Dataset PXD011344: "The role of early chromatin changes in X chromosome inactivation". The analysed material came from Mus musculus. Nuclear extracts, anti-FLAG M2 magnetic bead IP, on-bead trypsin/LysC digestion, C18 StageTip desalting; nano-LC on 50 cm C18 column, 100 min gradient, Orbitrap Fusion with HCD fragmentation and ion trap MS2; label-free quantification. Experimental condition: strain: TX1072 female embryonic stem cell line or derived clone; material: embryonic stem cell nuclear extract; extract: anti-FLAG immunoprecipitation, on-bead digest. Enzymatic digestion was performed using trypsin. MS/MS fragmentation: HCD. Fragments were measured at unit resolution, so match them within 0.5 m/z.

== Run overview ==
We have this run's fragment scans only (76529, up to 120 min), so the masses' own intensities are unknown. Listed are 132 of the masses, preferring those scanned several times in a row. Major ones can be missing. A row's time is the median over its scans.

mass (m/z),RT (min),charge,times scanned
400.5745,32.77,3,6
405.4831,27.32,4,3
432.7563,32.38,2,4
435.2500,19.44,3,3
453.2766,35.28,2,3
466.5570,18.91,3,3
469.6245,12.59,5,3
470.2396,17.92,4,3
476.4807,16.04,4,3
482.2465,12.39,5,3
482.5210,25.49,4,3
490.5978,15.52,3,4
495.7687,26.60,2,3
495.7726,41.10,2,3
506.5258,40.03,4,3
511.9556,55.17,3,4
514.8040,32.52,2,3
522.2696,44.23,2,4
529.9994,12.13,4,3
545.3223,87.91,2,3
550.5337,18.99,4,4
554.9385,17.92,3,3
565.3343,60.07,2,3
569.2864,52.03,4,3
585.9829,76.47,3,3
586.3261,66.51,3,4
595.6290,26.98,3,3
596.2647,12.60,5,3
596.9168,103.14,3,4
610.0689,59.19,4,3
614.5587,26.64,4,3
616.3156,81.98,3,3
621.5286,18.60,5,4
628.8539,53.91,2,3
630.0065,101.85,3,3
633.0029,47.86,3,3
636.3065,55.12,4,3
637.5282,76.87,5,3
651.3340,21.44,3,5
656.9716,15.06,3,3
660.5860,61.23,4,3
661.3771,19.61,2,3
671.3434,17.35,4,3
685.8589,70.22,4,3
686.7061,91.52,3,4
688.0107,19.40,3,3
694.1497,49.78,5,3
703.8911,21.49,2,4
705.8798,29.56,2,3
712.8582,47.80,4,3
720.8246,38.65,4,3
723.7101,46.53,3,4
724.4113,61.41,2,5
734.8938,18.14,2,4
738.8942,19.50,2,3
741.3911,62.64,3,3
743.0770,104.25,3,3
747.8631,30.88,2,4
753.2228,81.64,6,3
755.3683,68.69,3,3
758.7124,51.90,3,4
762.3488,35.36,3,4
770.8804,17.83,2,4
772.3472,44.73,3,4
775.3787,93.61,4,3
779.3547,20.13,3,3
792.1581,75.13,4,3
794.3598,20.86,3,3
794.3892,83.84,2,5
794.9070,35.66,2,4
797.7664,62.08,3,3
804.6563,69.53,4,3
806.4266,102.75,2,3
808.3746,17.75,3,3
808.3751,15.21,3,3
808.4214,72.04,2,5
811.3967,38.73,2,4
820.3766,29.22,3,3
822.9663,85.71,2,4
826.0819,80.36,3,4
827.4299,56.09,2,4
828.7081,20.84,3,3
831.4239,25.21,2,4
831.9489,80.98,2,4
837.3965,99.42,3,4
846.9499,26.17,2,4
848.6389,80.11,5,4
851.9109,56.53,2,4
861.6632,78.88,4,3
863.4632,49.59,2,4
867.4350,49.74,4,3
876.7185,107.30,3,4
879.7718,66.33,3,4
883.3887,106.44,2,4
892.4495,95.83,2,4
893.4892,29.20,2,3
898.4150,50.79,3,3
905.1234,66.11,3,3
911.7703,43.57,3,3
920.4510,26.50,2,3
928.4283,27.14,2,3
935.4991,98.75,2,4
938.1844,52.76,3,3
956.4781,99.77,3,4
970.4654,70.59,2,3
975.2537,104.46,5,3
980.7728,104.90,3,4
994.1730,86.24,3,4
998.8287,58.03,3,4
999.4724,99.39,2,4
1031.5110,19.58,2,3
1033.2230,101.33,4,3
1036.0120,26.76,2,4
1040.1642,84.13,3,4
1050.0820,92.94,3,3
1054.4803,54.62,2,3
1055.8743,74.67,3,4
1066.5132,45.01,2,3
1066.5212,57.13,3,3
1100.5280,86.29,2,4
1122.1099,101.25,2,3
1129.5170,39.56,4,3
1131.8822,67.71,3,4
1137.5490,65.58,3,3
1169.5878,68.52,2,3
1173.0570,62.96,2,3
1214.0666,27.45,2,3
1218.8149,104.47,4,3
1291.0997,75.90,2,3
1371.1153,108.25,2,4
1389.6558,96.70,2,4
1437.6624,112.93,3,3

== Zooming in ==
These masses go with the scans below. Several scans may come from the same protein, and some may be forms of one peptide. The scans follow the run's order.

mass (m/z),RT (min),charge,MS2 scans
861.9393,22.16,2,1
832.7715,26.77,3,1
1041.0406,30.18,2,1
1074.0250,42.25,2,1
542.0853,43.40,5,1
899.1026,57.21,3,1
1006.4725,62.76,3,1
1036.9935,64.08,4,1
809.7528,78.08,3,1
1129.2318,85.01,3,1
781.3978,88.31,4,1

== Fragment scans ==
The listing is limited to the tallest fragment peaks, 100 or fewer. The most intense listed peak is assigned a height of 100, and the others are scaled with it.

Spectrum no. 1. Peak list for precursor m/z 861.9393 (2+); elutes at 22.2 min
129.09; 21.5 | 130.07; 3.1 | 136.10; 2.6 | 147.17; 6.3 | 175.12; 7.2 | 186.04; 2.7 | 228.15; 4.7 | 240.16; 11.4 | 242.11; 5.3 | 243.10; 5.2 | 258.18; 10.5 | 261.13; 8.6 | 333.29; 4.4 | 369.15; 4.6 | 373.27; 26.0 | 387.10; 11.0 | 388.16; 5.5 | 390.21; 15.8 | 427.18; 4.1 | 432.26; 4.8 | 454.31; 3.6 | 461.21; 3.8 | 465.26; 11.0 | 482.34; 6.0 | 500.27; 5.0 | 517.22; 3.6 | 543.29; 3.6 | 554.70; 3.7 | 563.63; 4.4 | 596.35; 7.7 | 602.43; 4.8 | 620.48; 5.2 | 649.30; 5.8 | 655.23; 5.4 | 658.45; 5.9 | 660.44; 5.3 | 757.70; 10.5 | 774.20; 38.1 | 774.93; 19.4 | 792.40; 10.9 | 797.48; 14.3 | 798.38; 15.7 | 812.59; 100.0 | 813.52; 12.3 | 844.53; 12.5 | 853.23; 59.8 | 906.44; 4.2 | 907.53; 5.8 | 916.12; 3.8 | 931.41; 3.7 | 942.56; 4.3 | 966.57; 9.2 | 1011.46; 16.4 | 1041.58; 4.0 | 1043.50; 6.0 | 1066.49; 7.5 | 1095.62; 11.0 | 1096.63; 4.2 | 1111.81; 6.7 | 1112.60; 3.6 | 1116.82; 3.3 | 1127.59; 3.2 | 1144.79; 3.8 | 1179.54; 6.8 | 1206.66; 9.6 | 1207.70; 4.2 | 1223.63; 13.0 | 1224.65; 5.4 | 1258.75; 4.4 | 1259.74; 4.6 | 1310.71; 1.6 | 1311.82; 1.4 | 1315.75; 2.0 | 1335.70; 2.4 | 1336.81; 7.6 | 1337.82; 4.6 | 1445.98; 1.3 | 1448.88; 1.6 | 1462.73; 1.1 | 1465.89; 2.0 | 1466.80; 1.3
Candidate peptides:
#1 EKEIQEKELMGFNK, probability 99%
Protein: Structural maintenance of chromosomes protein 4 (Smc4, Q8CG47)
Explained peaks:
m/z 129.09: y1-H2O
m/z 147.17: y1
m/z 240.16: b2-H2O
m/z 258.18: b2
m/z 261.13: y2
m/z 369.15: b3-H2O
m/z 387.10: b3
m/z 390.21: y3-H2O
m/z 465.26: y4
m/z 482.34: b4-H2O
m/z 500.27: b4
m/z 596.35: y5
m/z 797.48: y13 2+
m/z 853.23: precursor-H2O 2+
m/z 966.57: y8
m/z 1095.62: y9
m/z 1096.63: y9 M+1
m/z 1127.59: b9
m/z 1206.66: y10-NH3
m/z 1207.70: y10-NH3 M+1
m/z 1223.63: y10
m/z 1224.65: y10 M+1
m/z 1258.75: b10
m/z 1315.75: b11
m/z 1336.81: y11
m/z 1337.82: y11 M+1
m/z 1462.73: b12

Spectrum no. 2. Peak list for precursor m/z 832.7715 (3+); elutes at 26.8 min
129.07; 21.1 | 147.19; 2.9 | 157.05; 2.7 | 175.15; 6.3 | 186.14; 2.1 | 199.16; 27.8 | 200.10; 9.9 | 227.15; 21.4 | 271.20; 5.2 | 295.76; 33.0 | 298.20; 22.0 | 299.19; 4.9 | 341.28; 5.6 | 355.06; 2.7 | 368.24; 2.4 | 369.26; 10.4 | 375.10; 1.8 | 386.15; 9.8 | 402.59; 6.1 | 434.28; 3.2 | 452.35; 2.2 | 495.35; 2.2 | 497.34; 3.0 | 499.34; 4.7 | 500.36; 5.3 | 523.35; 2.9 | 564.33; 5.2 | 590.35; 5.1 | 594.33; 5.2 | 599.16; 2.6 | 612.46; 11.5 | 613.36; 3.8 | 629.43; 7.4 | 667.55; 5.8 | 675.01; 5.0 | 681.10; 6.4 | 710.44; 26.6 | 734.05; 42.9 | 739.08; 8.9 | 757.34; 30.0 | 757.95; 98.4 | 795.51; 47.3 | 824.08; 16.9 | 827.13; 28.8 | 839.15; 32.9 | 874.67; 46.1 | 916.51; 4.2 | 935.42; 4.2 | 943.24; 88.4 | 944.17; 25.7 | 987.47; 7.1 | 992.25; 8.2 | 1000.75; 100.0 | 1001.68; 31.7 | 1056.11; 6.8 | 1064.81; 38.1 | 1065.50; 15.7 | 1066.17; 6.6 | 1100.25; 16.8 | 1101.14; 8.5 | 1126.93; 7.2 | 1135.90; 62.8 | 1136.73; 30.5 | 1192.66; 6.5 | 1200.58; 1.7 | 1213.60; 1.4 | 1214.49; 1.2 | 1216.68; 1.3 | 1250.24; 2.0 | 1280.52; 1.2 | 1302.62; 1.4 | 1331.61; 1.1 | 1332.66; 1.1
Candidate peptides:
#1 IIAAKDHASIQMNVAEVDRTTGR, probability 99%
Protein: Small ribosomal subunit protein eS21 (Rps21, Q9CQR2)
Explained peaks:
m/z 157.05: y1-H2O
m/z 175.15: y1
m/z 199.16: a2
m/z 227.15: b2
m/z 295.76: y5 2+
m/z 298.20: b3
m/z 341.28: a4
m/z 369.26: b4
m/z 434.28: y4
m/z 497.34: b5
m/z 590.35: y5
m/z 594.33: b6-H2O
m/z 612.46: b6
m/z 613.36: b6 M+1
m/z 667.55: y18 3+
m/z 675.01: y12 2+
m/z 710.44: y19 3+
m/z 734.05: y20 3+
m/z 739.08: y13 2+
m/z 757.34: y21 3+
m/z 795.51: y14 2+
m/z 827.13: precursor-H2O 3+
m/z 839.15: y15 2+
m/z 874.67: y16 2+
m/z 916.51: y8-NH3
m/z 943.24: y17 2+
m/z 987.47: y9-NH3
m/z 1000.75: y18 2+
m/z 1064.81: y19 2+
m/z 1100.25: y20 2+
m/z 1135.90: y21 2+

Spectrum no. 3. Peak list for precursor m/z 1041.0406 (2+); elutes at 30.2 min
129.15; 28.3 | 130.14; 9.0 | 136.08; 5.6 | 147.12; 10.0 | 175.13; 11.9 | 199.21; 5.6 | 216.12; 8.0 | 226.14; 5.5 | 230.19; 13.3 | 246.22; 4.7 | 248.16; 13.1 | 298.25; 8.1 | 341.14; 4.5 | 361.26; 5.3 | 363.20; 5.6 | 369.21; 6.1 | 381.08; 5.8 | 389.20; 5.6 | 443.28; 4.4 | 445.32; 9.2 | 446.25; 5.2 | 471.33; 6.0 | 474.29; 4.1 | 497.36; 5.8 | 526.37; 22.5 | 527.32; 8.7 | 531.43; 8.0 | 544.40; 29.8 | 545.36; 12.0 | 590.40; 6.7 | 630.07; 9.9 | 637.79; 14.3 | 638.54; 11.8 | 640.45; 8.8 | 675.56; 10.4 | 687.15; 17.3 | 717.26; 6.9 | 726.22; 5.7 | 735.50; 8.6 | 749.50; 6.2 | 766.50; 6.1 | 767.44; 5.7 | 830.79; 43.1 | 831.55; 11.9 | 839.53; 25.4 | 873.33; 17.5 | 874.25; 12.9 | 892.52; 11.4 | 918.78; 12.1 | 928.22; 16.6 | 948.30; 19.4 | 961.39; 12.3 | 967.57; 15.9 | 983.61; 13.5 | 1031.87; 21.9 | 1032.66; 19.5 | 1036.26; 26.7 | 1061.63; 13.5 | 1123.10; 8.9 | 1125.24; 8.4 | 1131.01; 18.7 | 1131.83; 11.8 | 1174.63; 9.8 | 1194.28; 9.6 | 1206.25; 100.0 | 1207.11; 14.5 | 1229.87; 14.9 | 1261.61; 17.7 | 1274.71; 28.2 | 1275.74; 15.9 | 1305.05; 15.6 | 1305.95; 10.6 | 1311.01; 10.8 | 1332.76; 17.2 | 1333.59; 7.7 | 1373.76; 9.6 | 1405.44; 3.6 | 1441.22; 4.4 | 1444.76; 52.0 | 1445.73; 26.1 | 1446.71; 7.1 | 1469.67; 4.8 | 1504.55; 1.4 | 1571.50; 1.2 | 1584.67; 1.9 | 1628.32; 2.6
Relative to scan 2, this peptide measures about 415.23 Da lighter. The peaks in common include scan 2's b3, b4, b5 and y1. Moved by the same mass, divided by the ion's charge: scan 2's y13 2+ to 531.43 (y9 2+ here), y17 2+ to 735.50 (y13 2+ here), y20 2+ to 892.52 (y16 2+ here), y21 2+ to 928.22 (y17 2+ here).
Candidate peptides:
#1 IIAAKDHASIQMNVAEVDR, probability 99%
Protein: Small ribosomal subunit protein eS21 (Rps21, Q9CQR2)
Explained peaks:
m/z 175.13: y1
m/z 199.21: a2
m/z 298.25: b3
m/z 341.14: a4
m/z 369.21: b4
m/z 389.20: y3
m/z 497.36: b5
m/z 531.43: y9 2+
m/z 640.45: b12 2+
m/z 735.50: y13 2+
m/z 749.50: b7
m/z 892.52: y16 2+
m/z 928.22: y17 2+
m/z 1031.87: precursor-H2O 2+
m/z 1061.63: y9
m/z 1174.63: y10
m/z 1261.61: y11
m/z 1332.76: y12
m/z 1333.59: y12 M+1
m/z 1469.67: y13
m/z 1584.67: y14

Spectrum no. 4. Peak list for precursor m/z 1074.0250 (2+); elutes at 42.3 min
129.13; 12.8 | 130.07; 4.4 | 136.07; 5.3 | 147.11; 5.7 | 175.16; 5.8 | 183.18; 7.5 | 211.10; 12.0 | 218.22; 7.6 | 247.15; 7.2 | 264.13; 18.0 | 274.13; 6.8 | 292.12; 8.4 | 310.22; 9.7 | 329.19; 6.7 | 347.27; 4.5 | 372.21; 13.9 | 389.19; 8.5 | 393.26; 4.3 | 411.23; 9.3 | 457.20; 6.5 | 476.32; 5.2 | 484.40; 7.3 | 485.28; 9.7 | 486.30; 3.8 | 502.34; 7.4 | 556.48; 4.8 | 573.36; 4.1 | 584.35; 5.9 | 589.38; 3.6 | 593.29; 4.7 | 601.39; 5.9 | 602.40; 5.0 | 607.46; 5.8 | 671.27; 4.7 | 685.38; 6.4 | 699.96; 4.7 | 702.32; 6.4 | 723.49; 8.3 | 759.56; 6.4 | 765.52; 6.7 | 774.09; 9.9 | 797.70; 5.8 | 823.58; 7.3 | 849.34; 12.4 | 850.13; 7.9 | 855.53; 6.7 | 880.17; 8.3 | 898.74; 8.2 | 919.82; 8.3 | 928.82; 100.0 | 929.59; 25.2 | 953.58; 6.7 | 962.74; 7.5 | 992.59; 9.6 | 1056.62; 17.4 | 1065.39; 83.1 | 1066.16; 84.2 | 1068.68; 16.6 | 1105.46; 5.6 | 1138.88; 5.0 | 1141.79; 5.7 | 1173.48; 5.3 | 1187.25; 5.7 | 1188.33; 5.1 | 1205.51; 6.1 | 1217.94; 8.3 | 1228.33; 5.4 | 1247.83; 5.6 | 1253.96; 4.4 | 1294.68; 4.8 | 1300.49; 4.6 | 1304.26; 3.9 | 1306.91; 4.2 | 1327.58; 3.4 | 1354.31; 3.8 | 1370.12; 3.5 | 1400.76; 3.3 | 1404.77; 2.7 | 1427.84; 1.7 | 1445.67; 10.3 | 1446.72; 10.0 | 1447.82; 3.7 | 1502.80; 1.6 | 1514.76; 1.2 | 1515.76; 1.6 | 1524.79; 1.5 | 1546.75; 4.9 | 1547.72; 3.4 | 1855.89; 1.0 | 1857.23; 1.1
Candidate peptides:
#1 QYPLVTPNEERNVMEEAK, probability 99%
Protein: Coatomer subunit beta' (Copb2, O55029)
Explained peaks:
m/z 129.13: y1-H2O
m/z 136.07: immonium Y
m/z 147.11: y1
m/z 218.22: y2
m/z 264.13: a2
m/z 274.13: b2-H2O
m/z 292.12: b2
m/z 329.19: y3-H2O
m/z 347.27: y3
m/z 372.21: b3-NH3
m/z 389.19: b3
m/z 476.32: y4
m/z 484.40: b4-H2O
m/z 485.28: b4-NH3
m/z 486.30: b4-NH3 M+1
m/z 502.34: b4
m/z 573.36: a5
m/z 584.35: b5-NH3
m/z 589.38: y5-H2O
m/z 601.39: b5
m/z 607.46: y5
m/z 685.38: b6-NH3
m/z 702.32: b6
m/z 723.49: y12 2+
m/z 774.09: y13 2+
m/z 823.58: y14 2+
m/z 880.17: y15 2+
m/z 928.82: y16 2+
m/z 1065.39: precursor-H2O 2+
m/z 1105.46: y9
m/z 1327.58: b11
m/z 1445.67: y12
m/z 1446.72: y12 M+1
m/z 1546.75: y13
m/z 1547.72: y13 M+1
m/z 1855.89: y16

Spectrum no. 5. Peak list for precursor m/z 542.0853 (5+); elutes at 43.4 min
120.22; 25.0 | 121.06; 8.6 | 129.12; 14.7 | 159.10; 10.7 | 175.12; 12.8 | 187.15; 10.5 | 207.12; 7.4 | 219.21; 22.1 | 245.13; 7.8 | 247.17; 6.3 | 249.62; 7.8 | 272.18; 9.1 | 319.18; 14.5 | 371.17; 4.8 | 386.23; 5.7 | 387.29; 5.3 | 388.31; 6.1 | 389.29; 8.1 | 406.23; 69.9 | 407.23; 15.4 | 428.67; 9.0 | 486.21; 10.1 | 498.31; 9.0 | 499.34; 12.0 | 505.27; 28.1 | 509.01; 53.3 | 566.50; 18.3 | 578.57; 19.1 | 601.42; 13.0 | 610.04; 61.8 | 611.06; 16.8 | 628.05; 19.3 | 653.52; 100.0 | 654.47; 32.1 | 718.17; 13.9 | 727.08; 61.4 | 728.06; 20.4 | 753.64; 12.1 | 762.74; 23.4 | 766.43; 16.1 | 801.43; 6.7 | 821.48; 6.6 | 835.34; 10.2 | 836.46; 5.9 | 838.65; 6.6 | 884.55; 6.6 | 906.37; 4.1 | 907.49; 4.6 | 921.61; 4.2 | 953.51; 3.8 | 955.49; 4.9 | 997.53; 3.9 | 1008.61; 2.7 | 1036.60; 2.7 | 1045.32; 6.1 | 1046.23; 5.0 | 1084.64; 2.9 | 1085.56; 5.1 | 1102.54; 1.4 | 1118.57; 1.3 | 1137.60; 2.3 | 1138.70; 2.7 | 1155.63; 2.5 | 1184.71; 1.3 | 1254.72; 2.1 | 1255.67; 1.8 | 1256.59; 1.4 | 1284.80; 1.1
Candidate peptides:
#1 FVGHTKDVLSVAFSSDNRQIVSGSR, probability 99%
Protein: Small ribosomal subunit protein RACK1 (Rack1, P68040)
Explained peaks:
m/z 120.22: immonium F
m/z 175.12: y1
m/z 219.21: a2
m/z 245.13: y2-NH3
m/z 247.17: b2
m/z 319.18: y3
m/z 388.31: y4-H2O
m/z 389.29: y4-NH3
m/z 406.23: y4
m/z 407.23: y4 M+1
m/z 499.34: b9 2+
m/z 505.27: y5
m/z 509.01: y9 2+ or y14 3+
m/z 566.50: y10 2+
m/z 601.42: y6-NH3
m/z 610.04: y11 2+
m/z 628.05: b12 2+
m/z 653.52: y12 2+
m/z 727.08: y13 2+
m/z 753.64: y14-H2O 2+
m/z 762.74: y14 2+
m/z 997.53: b9
m/z 1045.32: b19 2+
m/z 1084.64: b10
m/z 1155.63: a11
m/z 1254.72: b12
m/z 1255.67: b12 M+1

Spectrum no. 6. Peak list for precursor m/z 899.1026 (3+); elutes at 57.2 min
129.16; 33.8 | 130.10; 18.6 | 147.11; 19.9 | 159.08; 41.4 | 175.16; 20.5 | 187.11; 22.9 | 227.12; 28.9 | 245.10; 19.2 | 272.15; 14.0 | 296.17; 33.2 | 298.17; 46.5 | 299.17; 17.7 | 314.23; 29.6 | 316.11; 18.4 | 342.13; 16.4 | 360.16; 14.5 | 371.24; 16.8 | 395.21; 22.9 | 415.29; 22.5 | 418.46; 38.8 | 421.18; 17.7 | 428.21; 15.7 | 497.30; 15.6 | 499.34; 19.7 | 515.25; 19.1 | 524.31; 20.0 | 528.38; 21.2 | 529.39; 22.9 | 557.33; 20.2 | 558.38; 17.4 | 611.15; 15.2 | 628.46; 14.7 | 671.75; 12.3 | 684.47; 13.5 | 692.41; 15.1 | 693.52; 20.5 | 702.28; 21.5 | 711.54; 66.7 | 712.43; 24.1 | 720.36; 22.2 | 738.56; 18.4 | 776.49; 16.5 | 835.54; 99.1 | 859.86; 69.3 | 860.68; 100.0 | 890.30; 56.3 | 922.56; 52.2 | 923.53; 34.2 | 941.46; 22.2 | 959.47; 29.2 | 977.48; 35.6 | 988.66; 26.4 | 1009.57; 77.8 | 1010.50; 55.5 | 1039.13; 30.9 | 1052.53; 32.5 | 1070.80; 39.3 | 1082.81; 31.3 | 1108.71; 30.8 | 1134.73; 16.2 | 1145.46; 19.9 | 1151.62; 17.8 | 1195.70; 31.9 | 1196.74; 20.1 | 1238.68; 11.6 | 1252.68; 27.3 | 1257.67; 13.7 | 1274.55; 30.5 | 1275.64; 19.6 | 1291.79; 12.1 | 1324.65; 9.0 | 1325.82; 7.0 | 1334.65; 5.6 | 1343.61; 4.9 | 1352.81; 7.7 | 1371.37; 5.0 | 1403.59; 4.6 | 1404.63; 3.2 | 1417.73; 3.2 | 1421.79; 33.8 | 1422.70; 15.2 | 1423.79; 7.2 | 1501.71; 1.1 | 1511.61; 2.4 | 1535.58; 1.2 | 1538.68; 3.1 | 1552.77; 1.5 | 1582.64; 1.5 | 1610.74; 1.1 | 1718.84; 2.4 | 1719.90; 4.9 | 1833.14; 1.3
Candidate peptides:
#1 SSDGGQSTSGLPAEPESVSSPPILHMK, probability 99%
Protein: MAX gene-associated protein (Mga, A2AWL7)
Explained peaks:
m/z 129.16: y1-H2O
m/z 147.11: y1
m/z 175.16: b2
m/z 272.15: b3-H2O
m/z 415.29: y3
m/z 418.46: y7 2+
m/z 515.25: b6-NH3
m/z 528.38: y4
m/z 702.28: b8-H2O
m/z 711.54: y13 2+
m/z 720.36: b8
m/z 738.56: y6
m/z 835.54: y7
m/z 859.86: y16 2+
m/z 922.56: y8
m/z 923.53: y8 M+1
m/z 959.47: b11-H2O
m/z 977.48: b11
m/z 988.66: y19 2+
m/z 1009.57: y9
m/z 1010.50: y9 M+1
m/z 1039.13: y20 2+
m/z 1082.81: y21 2+
m/z 1108.71: y10
m/z 1145.46: b13
m/z 1195.70: y11
m/z 1196.74: y11 M+1
m/z 1274.55: b14
m/z 1275.64: b14 M+1
m/z 1324.65: y12
m/z 1325.82: y12 M+1
m/z 1343.61: a15
m/z 1421.79: y13
m/z 1422.70: y13 M+1
m/z 1718.84: y16

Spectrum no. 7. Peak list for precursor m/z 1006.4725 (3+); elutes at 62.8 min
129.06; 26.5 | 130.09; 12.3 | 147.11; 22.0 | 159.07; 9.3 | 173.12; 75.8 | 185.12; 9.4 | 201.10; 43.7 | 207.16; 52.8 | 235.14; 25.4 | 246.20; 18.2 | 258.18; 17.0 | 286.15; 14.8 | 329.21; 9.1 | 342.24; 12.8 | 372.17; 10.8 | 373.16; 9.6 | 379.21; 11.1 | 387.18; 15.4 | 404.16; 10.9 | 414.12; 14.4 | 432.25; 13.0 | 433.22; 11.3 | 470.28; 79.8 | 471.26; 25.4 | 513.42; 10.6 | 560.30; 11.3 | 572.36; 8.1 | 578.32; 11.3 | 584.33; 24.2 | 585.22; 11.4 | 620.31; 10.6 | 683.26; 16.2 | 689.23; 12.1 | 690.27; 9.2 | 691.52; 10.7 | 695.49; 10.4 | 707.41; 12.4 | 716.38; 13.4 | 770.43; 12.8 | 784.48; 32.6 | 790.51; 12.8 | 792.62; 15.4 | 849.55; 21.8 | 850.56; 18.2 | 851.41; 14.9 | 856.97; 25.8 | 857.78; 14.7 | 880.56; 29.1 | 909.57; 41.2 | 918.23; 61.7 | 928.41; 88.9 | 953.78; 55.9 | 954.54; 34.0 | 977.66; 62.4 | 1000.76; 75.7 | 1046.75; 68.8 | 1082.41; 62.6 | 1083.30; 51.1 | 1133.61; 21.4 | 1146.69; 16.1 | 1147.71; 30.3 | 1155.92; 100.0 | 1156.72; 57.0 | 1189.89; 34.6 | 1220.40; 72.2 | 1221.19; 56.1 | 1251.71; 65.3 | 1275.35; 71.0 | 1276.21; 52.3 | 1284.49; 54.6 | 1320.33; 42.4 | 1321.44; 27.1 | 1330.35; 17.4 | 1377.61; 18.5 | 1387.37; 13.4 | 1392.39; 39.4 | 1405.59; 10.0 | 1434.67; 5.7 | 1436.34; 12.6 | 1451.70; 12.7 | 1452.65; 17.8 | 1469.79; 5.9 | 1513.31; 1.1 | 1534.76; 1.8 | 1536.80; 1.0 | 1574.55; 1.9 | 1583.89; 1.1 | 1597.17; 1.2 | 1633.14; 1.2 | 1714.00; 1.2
Candidate peptides:
#1 SFGSAQEFAWAHDSSEYAIRESN(deam)SIVK, probability 45%
Protein: Coatomer subunit beta' (Copb2, O55029), if the peptide is right
Explained peaks:
m/z 129.06: y1-H2O
m/z 147.11: y1
m/z 159.07: immonium W
m/z 207.16: a2
m/z 235.14: b2
m/z 246.20: y2
m/z 342.24: y3-NH3
m/z 379.21: b4
m/z 432.25: b5-H2O
m/z 560.30: b6-H2O
m/z 578.32: b6
m/z 689.23: b7-H2O
m/z 707.41: b7
m/z 792.62: y14 2+
m/z 856.97: y22 3+
m/z 880.56: y23 3+
m/z 909.57: y24 3+ or y16-H2O 2+
m/z 918.23: y16 2+
m/z 928.41: y25 3+
m/z 953.78: y17 2+
m/z 977.66: y26 3+ or b18-H2O 2+
m/z 1000.76: precursor-H2O 3+
m/z 1046.75: y9
m/z 1082.41: y19 2+
m/z 1155.92: y20 2+
m/z 1284.49: y22 2+
m/z 1320.33: y23 2+
m/z 1330.35: b24 2+
m/z 1377.61: b25-H2O 2+
m/z 1392.39: y25 2+
m/z 1434.67: b13
m/z 1436.34: b26 2+
m/z 1583.89: y14

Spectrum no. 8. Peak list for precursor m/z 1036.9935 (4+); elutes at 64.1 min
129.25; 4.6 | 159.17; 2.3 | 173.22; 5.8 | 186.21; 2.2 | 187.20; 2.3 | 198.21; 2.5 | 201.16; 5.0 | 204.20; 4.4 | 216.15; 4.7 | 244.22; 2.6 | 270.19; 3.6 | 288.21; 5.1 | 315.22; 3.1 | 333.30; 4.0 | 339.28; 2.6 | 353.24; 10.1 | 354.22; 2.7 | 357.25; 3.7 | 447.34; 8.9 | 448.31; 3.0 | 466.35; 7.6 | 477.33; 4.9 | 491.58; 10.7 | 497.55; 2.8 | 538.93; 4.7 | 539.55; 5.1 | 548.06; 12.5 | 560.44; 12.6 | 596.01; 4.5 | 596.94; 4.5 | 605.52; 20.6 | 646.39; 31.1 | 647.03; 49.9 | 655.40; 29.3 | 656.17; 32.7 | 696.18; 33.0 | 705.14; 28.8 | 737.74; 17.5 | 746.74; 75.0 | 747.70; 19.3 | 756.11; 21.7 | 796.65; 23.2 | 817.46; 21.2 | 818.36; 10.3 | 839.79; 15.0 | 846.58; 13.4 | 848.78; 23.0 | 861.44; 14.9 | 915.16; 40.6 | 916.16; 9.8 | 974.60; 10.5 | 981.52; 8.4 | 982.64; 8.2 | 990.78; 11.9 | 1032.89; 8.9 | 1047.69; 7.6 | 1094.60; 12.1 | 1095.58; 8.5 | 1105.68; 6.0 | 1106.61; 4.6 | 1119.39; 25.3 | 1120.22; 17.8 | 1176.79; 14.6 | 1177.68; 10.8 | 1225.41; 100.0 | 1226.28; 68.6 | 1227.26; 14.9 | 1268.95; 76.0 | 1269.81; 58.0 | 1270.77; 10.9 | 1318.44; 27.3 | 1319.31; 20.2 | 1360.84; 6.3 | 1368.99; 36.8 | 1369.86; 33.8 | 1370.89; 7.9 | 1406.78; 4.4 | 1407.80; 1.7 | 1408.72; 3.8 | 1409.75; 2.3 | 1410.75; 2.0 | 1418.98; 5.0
Candidate peptides:
#1 TNHIGHTGYLNTVTVSPDGSLCASGGKDGQAMLWDLNEGK selected as M+1, probability 45%
#2 TNHIGHTGYLNTVTVSPDGSLCASGGKDGQ(deam)AMLWDLNEGK, probability 30%
Protein: Small ribosomal subunit protein RACK1 (Rack1, P68040), if the peptide is right
Explained peaks (best match):
m/z 129.25: y1-H2O
m/z 159.17: immonium W
m/z 186.21: y2-H2O
m/z 187.20: y2-NH3
m/z 198.21: b2-H2O
m/z 204.20: y2
m/z 216.15: b2
m/z 315.22: y3-H2O
m/z 333.30: y3
m/z 353.24: b3
m/z 354.22: b3 M+1
m/z 447.34: y4
m/z 466.35: b4
m/z 491.58: b9 2+
m/z 548.06: b10 2+
m/z 560.44: y5
m/z 655.40: b12 2+
m/z 705.14: b13 2+
m/z 746.74: y22 3+
m/z 817.46: y24 3+
m/z 848.78: b16 2+
m/z 861.44: y7
m/z 974.60: y8
m/z 981.52: b9
m/z 1094.60: b10
m/z 1095.58: b10 M+1
m/z 1105.68: y9
m/z 1106.61: y9 M+1
m/z 1119.39: y22 2+
m/z 1176.79: y23 2+ or y10
m/z 1225.41: y24 2+
m/z 1268.95: y25 2+
m/z 1318.44: y26 2+
m/z 1368.99: y27 2+
m/z 1408.72: b13
m/z 1409.75: b13 M+1

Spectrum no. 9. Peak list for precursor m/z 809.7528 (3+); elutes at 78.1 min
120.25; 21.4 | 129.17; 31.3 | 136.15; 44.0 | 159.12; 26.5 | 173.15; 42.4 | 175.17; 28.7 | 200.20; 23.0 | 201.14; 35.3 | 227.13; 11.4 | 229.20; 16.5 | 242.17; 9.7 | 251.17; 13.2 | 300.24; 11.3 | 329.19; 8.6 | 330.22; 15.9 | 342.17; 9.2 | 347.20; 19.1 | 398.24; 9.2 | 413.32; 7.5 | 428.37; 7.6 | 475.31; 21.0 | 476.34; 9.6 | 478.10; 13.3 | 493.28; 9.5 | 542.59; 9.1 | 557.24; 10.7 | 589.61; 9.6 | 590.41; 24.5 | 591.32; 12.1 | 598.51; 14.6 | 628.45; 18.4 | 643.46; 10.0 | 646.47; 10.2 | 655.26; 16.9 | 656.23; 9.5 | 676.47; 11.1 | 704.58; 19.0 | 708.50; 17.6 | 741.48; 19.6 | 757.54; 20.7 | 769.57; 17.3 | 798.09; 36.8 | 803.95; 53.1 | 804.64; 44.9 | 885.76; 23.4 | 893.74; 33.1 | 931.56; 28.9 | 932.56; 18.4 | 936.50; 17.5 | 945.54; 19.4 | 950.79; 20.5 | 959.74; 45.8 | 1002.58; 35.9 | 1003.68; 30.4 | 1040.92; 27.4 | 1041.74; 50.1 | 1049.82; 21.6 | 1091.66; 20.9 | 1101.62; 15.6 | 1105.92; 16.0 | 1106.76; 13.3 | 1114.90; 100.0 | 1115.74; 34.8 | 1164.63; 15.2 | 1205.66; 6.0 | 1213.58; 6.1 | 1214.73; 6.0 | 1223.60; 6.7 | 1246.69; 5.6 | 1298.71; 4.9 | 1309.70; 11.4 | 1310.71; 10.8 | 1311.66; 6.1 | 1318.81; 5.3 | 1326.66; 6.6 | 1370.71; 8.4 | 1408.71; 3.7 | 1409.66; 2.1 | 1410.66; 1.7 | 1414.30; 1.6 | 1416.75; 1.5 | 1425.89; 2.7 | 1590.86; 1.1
Candidate peptides:
#1 QAFYFALRDTLVANNLDQATR, probability 98%
Protein: Structural maintenance of chromosomes protein 4 (Smc4, Q8CG47)
Explained peaks:
m/z 120.25: immonium F
m/z 136.15: immonium Y
m/z 175.17: y1
m/z 200.20: b2
m/z 330.22: b3-NH3 or y3-NH3
m/z 347.20: b3 or y3
m/z 475.31: y4
m/z 493.28: b4-NH3
m/z 542.59: y10-H2O 2+
m/z 590.41: y5
m/z 591.32: y5 M+1
m/z 598.51: b10-H2O 2+
m/z 704.58: b12-H2O 2+
m/z 803.95: precursor-H2O 3+
m/z 931.56: y8
m/z 932.56: y8 M+1
m/z 950.79: y17-H2O 2+
m/z 959.74: y17 2+
m/z 1002.58: y9
m/z 1040.92: y18 2+ or b18 2+
m/z 1101.62: y10
m/z 1114.90: y19 2+
m/z 1213.58: b10
m/z 1214.73: y11
m/z 1298.71: y12-NH3
m/z 1309.70: b11-NH3
m/z 1310.71: b11-NH3 M+1
m/z 1326.66: b11
m/z 1408.71: b12-NH3
m/z 1409.66: b12-NH3 M+1
m/z 1425.89: b12

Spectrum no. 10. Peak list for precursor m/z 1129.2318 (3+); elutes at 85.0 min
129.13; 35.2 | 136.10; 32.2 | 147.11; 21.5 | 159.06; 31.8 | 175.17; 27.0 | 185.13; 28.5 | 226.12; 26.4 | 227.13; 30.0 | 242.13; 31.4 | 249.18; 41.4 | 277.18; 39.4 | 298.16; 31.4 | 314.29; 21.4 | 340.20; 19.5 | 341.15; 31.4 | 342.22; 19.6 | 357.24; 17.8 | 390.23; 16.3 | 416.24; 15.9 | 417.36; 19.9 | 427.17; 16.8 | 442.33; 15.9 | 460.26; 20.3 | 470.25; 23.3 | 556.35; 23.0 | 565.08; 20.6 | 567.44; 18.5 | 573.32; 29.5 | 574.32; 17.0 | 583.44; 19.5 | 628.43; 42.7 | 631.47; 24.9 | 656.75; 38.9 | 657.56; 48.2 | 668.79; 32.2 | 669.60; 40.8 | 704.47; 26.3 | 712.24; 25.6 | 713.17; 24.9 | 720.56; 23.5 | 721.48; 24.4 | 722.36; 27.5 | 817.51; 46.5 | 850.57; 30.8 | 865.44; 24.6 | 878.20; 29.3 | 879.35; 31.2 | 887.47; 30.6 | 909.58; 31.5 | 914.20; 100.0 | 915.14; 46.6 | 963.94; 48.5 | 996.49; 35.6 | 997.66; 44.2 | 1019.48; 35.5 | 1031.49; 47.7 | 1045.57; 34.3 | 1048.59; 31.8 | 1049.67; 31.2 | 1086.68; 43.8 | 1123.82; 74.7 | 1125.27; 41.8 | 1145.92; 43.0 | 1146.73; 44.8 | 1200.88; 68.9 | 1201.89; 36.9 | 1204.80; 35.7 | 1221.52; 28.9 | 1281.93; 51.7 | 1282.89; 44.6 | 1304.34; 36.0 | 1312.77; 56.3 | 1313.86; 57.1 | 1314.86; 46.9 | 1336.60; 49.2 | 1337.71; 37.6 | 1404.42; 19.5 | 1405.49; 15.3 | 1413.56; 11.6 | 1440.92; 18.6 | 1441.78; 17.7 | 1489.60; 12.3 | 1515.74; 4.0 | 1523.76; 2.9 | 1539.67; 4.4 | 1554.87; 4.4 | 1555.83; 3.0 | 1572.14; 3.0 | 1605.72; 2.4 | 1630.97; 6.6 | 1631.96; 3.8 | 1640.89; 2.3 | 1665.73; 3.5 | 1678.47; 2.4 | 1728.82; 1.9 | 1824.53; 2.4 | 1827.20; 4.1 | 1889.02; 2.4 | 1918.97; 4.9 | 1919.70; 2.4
Candidate peptides:
#1 YLMGNNSSEDSFLTANTVQPLAETGLQLSKR selected as M+1, probability 85%
Protein: Acyl-CoA dehydrogenase family member 11 (Acad11, Q80XL6)
Explained peaks:
m/z 136.10: immonium Y
m/z 175.17: y1
m/z 249.18: a2
m/z 277.18: b2
m/z 390.23: y3
m/z 556.35: b10 2+
m/z 631.47: y5
m/z 878.20: y16 2+
m/z 963.94: y18 2+ or b18-H2O 2+
m/z 996.49: b9
m/z 1031.49: y9
m/z 1312.77: y12
m/z 1313.86: y12 M+1
m/z 1440.92: y13
m/z 1489.60: y28 2+ or b28-H2O 2+
m/z 1539.67: y14
m/z 1554.87: y29 2+
m/z 1605.72: b30 2+
m/z 1630.97: b15
m/z 1631.96: b15 M+1
m/z 1640.89: y15

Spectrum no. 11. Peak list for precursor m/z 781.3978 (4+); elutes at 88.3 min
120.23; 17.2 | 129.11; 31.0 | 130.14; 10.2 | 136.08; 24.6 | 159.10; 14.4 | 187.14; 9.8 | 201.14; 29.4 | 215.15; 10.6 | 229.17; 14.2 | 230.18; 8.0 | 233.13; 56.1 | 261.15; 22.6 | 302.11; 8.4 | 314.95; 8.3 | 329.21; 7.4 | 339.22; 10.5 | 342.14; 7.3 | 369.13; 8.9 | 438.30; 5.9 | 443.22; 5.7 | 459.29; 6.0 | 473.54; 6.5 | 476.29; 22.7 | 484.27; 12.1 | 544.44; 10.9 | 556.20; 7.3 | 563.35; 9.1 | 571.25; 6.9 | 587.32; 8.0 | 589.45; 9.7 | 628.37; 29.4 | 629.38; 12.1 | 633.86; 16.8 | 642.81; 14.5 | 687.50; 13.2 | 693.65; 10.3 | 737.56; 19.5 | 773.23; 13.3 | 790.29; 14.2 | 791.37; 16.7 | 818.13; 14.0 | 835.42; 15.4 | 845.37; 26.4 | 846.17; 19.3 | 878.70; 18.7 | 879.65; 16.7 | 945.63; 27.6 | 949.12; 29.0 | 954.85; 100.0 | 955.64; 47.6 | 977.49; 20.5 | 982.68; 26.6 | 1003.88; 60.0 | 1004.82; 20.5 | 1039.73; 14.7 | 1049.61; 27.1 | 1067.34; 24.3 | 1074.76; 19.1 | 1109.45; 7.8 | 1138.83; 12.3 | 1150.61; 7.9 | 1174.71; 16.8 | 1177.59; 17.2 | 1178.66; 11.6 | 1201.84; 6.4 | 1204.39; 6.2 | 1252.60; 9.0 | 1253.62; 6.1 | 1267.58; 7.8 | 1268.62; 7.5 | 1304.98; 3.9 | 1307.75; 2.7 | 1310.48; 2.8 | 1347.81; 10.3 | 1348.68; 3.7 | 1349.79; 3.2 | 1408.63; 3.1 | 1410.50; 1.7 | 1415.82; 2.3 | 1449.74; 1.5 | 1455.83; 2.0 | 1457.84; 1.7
Candidate peptides:
#1 LFNDVQEKAIEEQMVAVKDVVMEPTMK selected as M+1, probability 98%
Protein: RNA cytidine acetyltransferase (Nat10, Q8K224)
Explained peaks:
m/z 129.11: y1-H2O
m/z 233.13: a2
m/z 261.15: b2
m/z 459.29: y4-NH3
m/z 476.29: y4
m/z 571.25: b5-H2O
m/z 587.32: y5-H2O
m/z 589.45: y10 2+ or b5
m/z 773.23: b13 2+
m/z 835.42: y7
m/z 954.85: y25 3+
m/z 982.68: y17 2+
m/z 1003.88: y26 3+
m/z 1049.61: y9
m/z 1074.76: y19 2+
m/z 1138.83: y20 2+
m/z 1177.59: y10
m/z 1178.66: y10 M+1
m/z 1307.75: y23-H2O 2+
m/z 1347.81: y12
m/z 1348.68: y12 M+1

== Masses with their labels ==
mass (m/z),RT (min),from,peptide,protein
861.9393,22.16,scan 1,EKEIQEKELMGFNK,Smc4
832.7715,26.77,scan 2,IIAAKDHASIQMNVAEVDRTTGR,Rps21
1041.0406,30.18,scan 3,IIAAKDHASIQMNVAEVDR,Rps21
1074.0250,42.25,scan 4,QYPLVTPNEERNVMEEAK,Copb2
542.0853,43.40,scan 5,FVGHTKDVLSVAFSSDNRQIVSGSR,Rack1
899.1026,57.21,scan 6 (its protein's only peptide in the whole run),SSDGGQSTSGLPAEPESVSSPPILHMK,Mga (rests on one peptide)
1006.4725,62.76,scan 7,SFGSAQEFAWAHDSSEYAIRESN(deam)SIVK (only a guess),"Copb2, if the peptide is right"
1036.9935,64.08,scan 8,TNHIGHTGYLNTVTVSPDGSLCASGGKDGQAMLWDLNEGK selected as M+1 (only a guess),"Rack1, if the peptide is right"
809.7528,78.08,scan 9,QAFYFALRDTLVANNLDQATR,Smc4
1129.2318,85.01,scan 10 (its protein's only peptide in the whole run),YLMGNNSSEDSFLTANTVQPLAETGLQLSKR selected as M+1,Acad11 (rests on one peptide)
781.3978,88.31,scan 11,LFNDVQEKAIEEQMVAVKDVVMEPTMK selected as M+1,Nat10

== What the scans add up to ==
- Scans 1 and 9: 2 peptides of Structural maintenance of chromosomes protein 4 (Smc4, Q8CG47). These scans cover residues 475-488 and 704-724 of its 1286 residues.
- Scans 2 and 3: 2 peptides of Small ribosomal subunit protein eS21 (Rps21, Q9CQR2). These scans cover residues 23-45 of its 83 residues.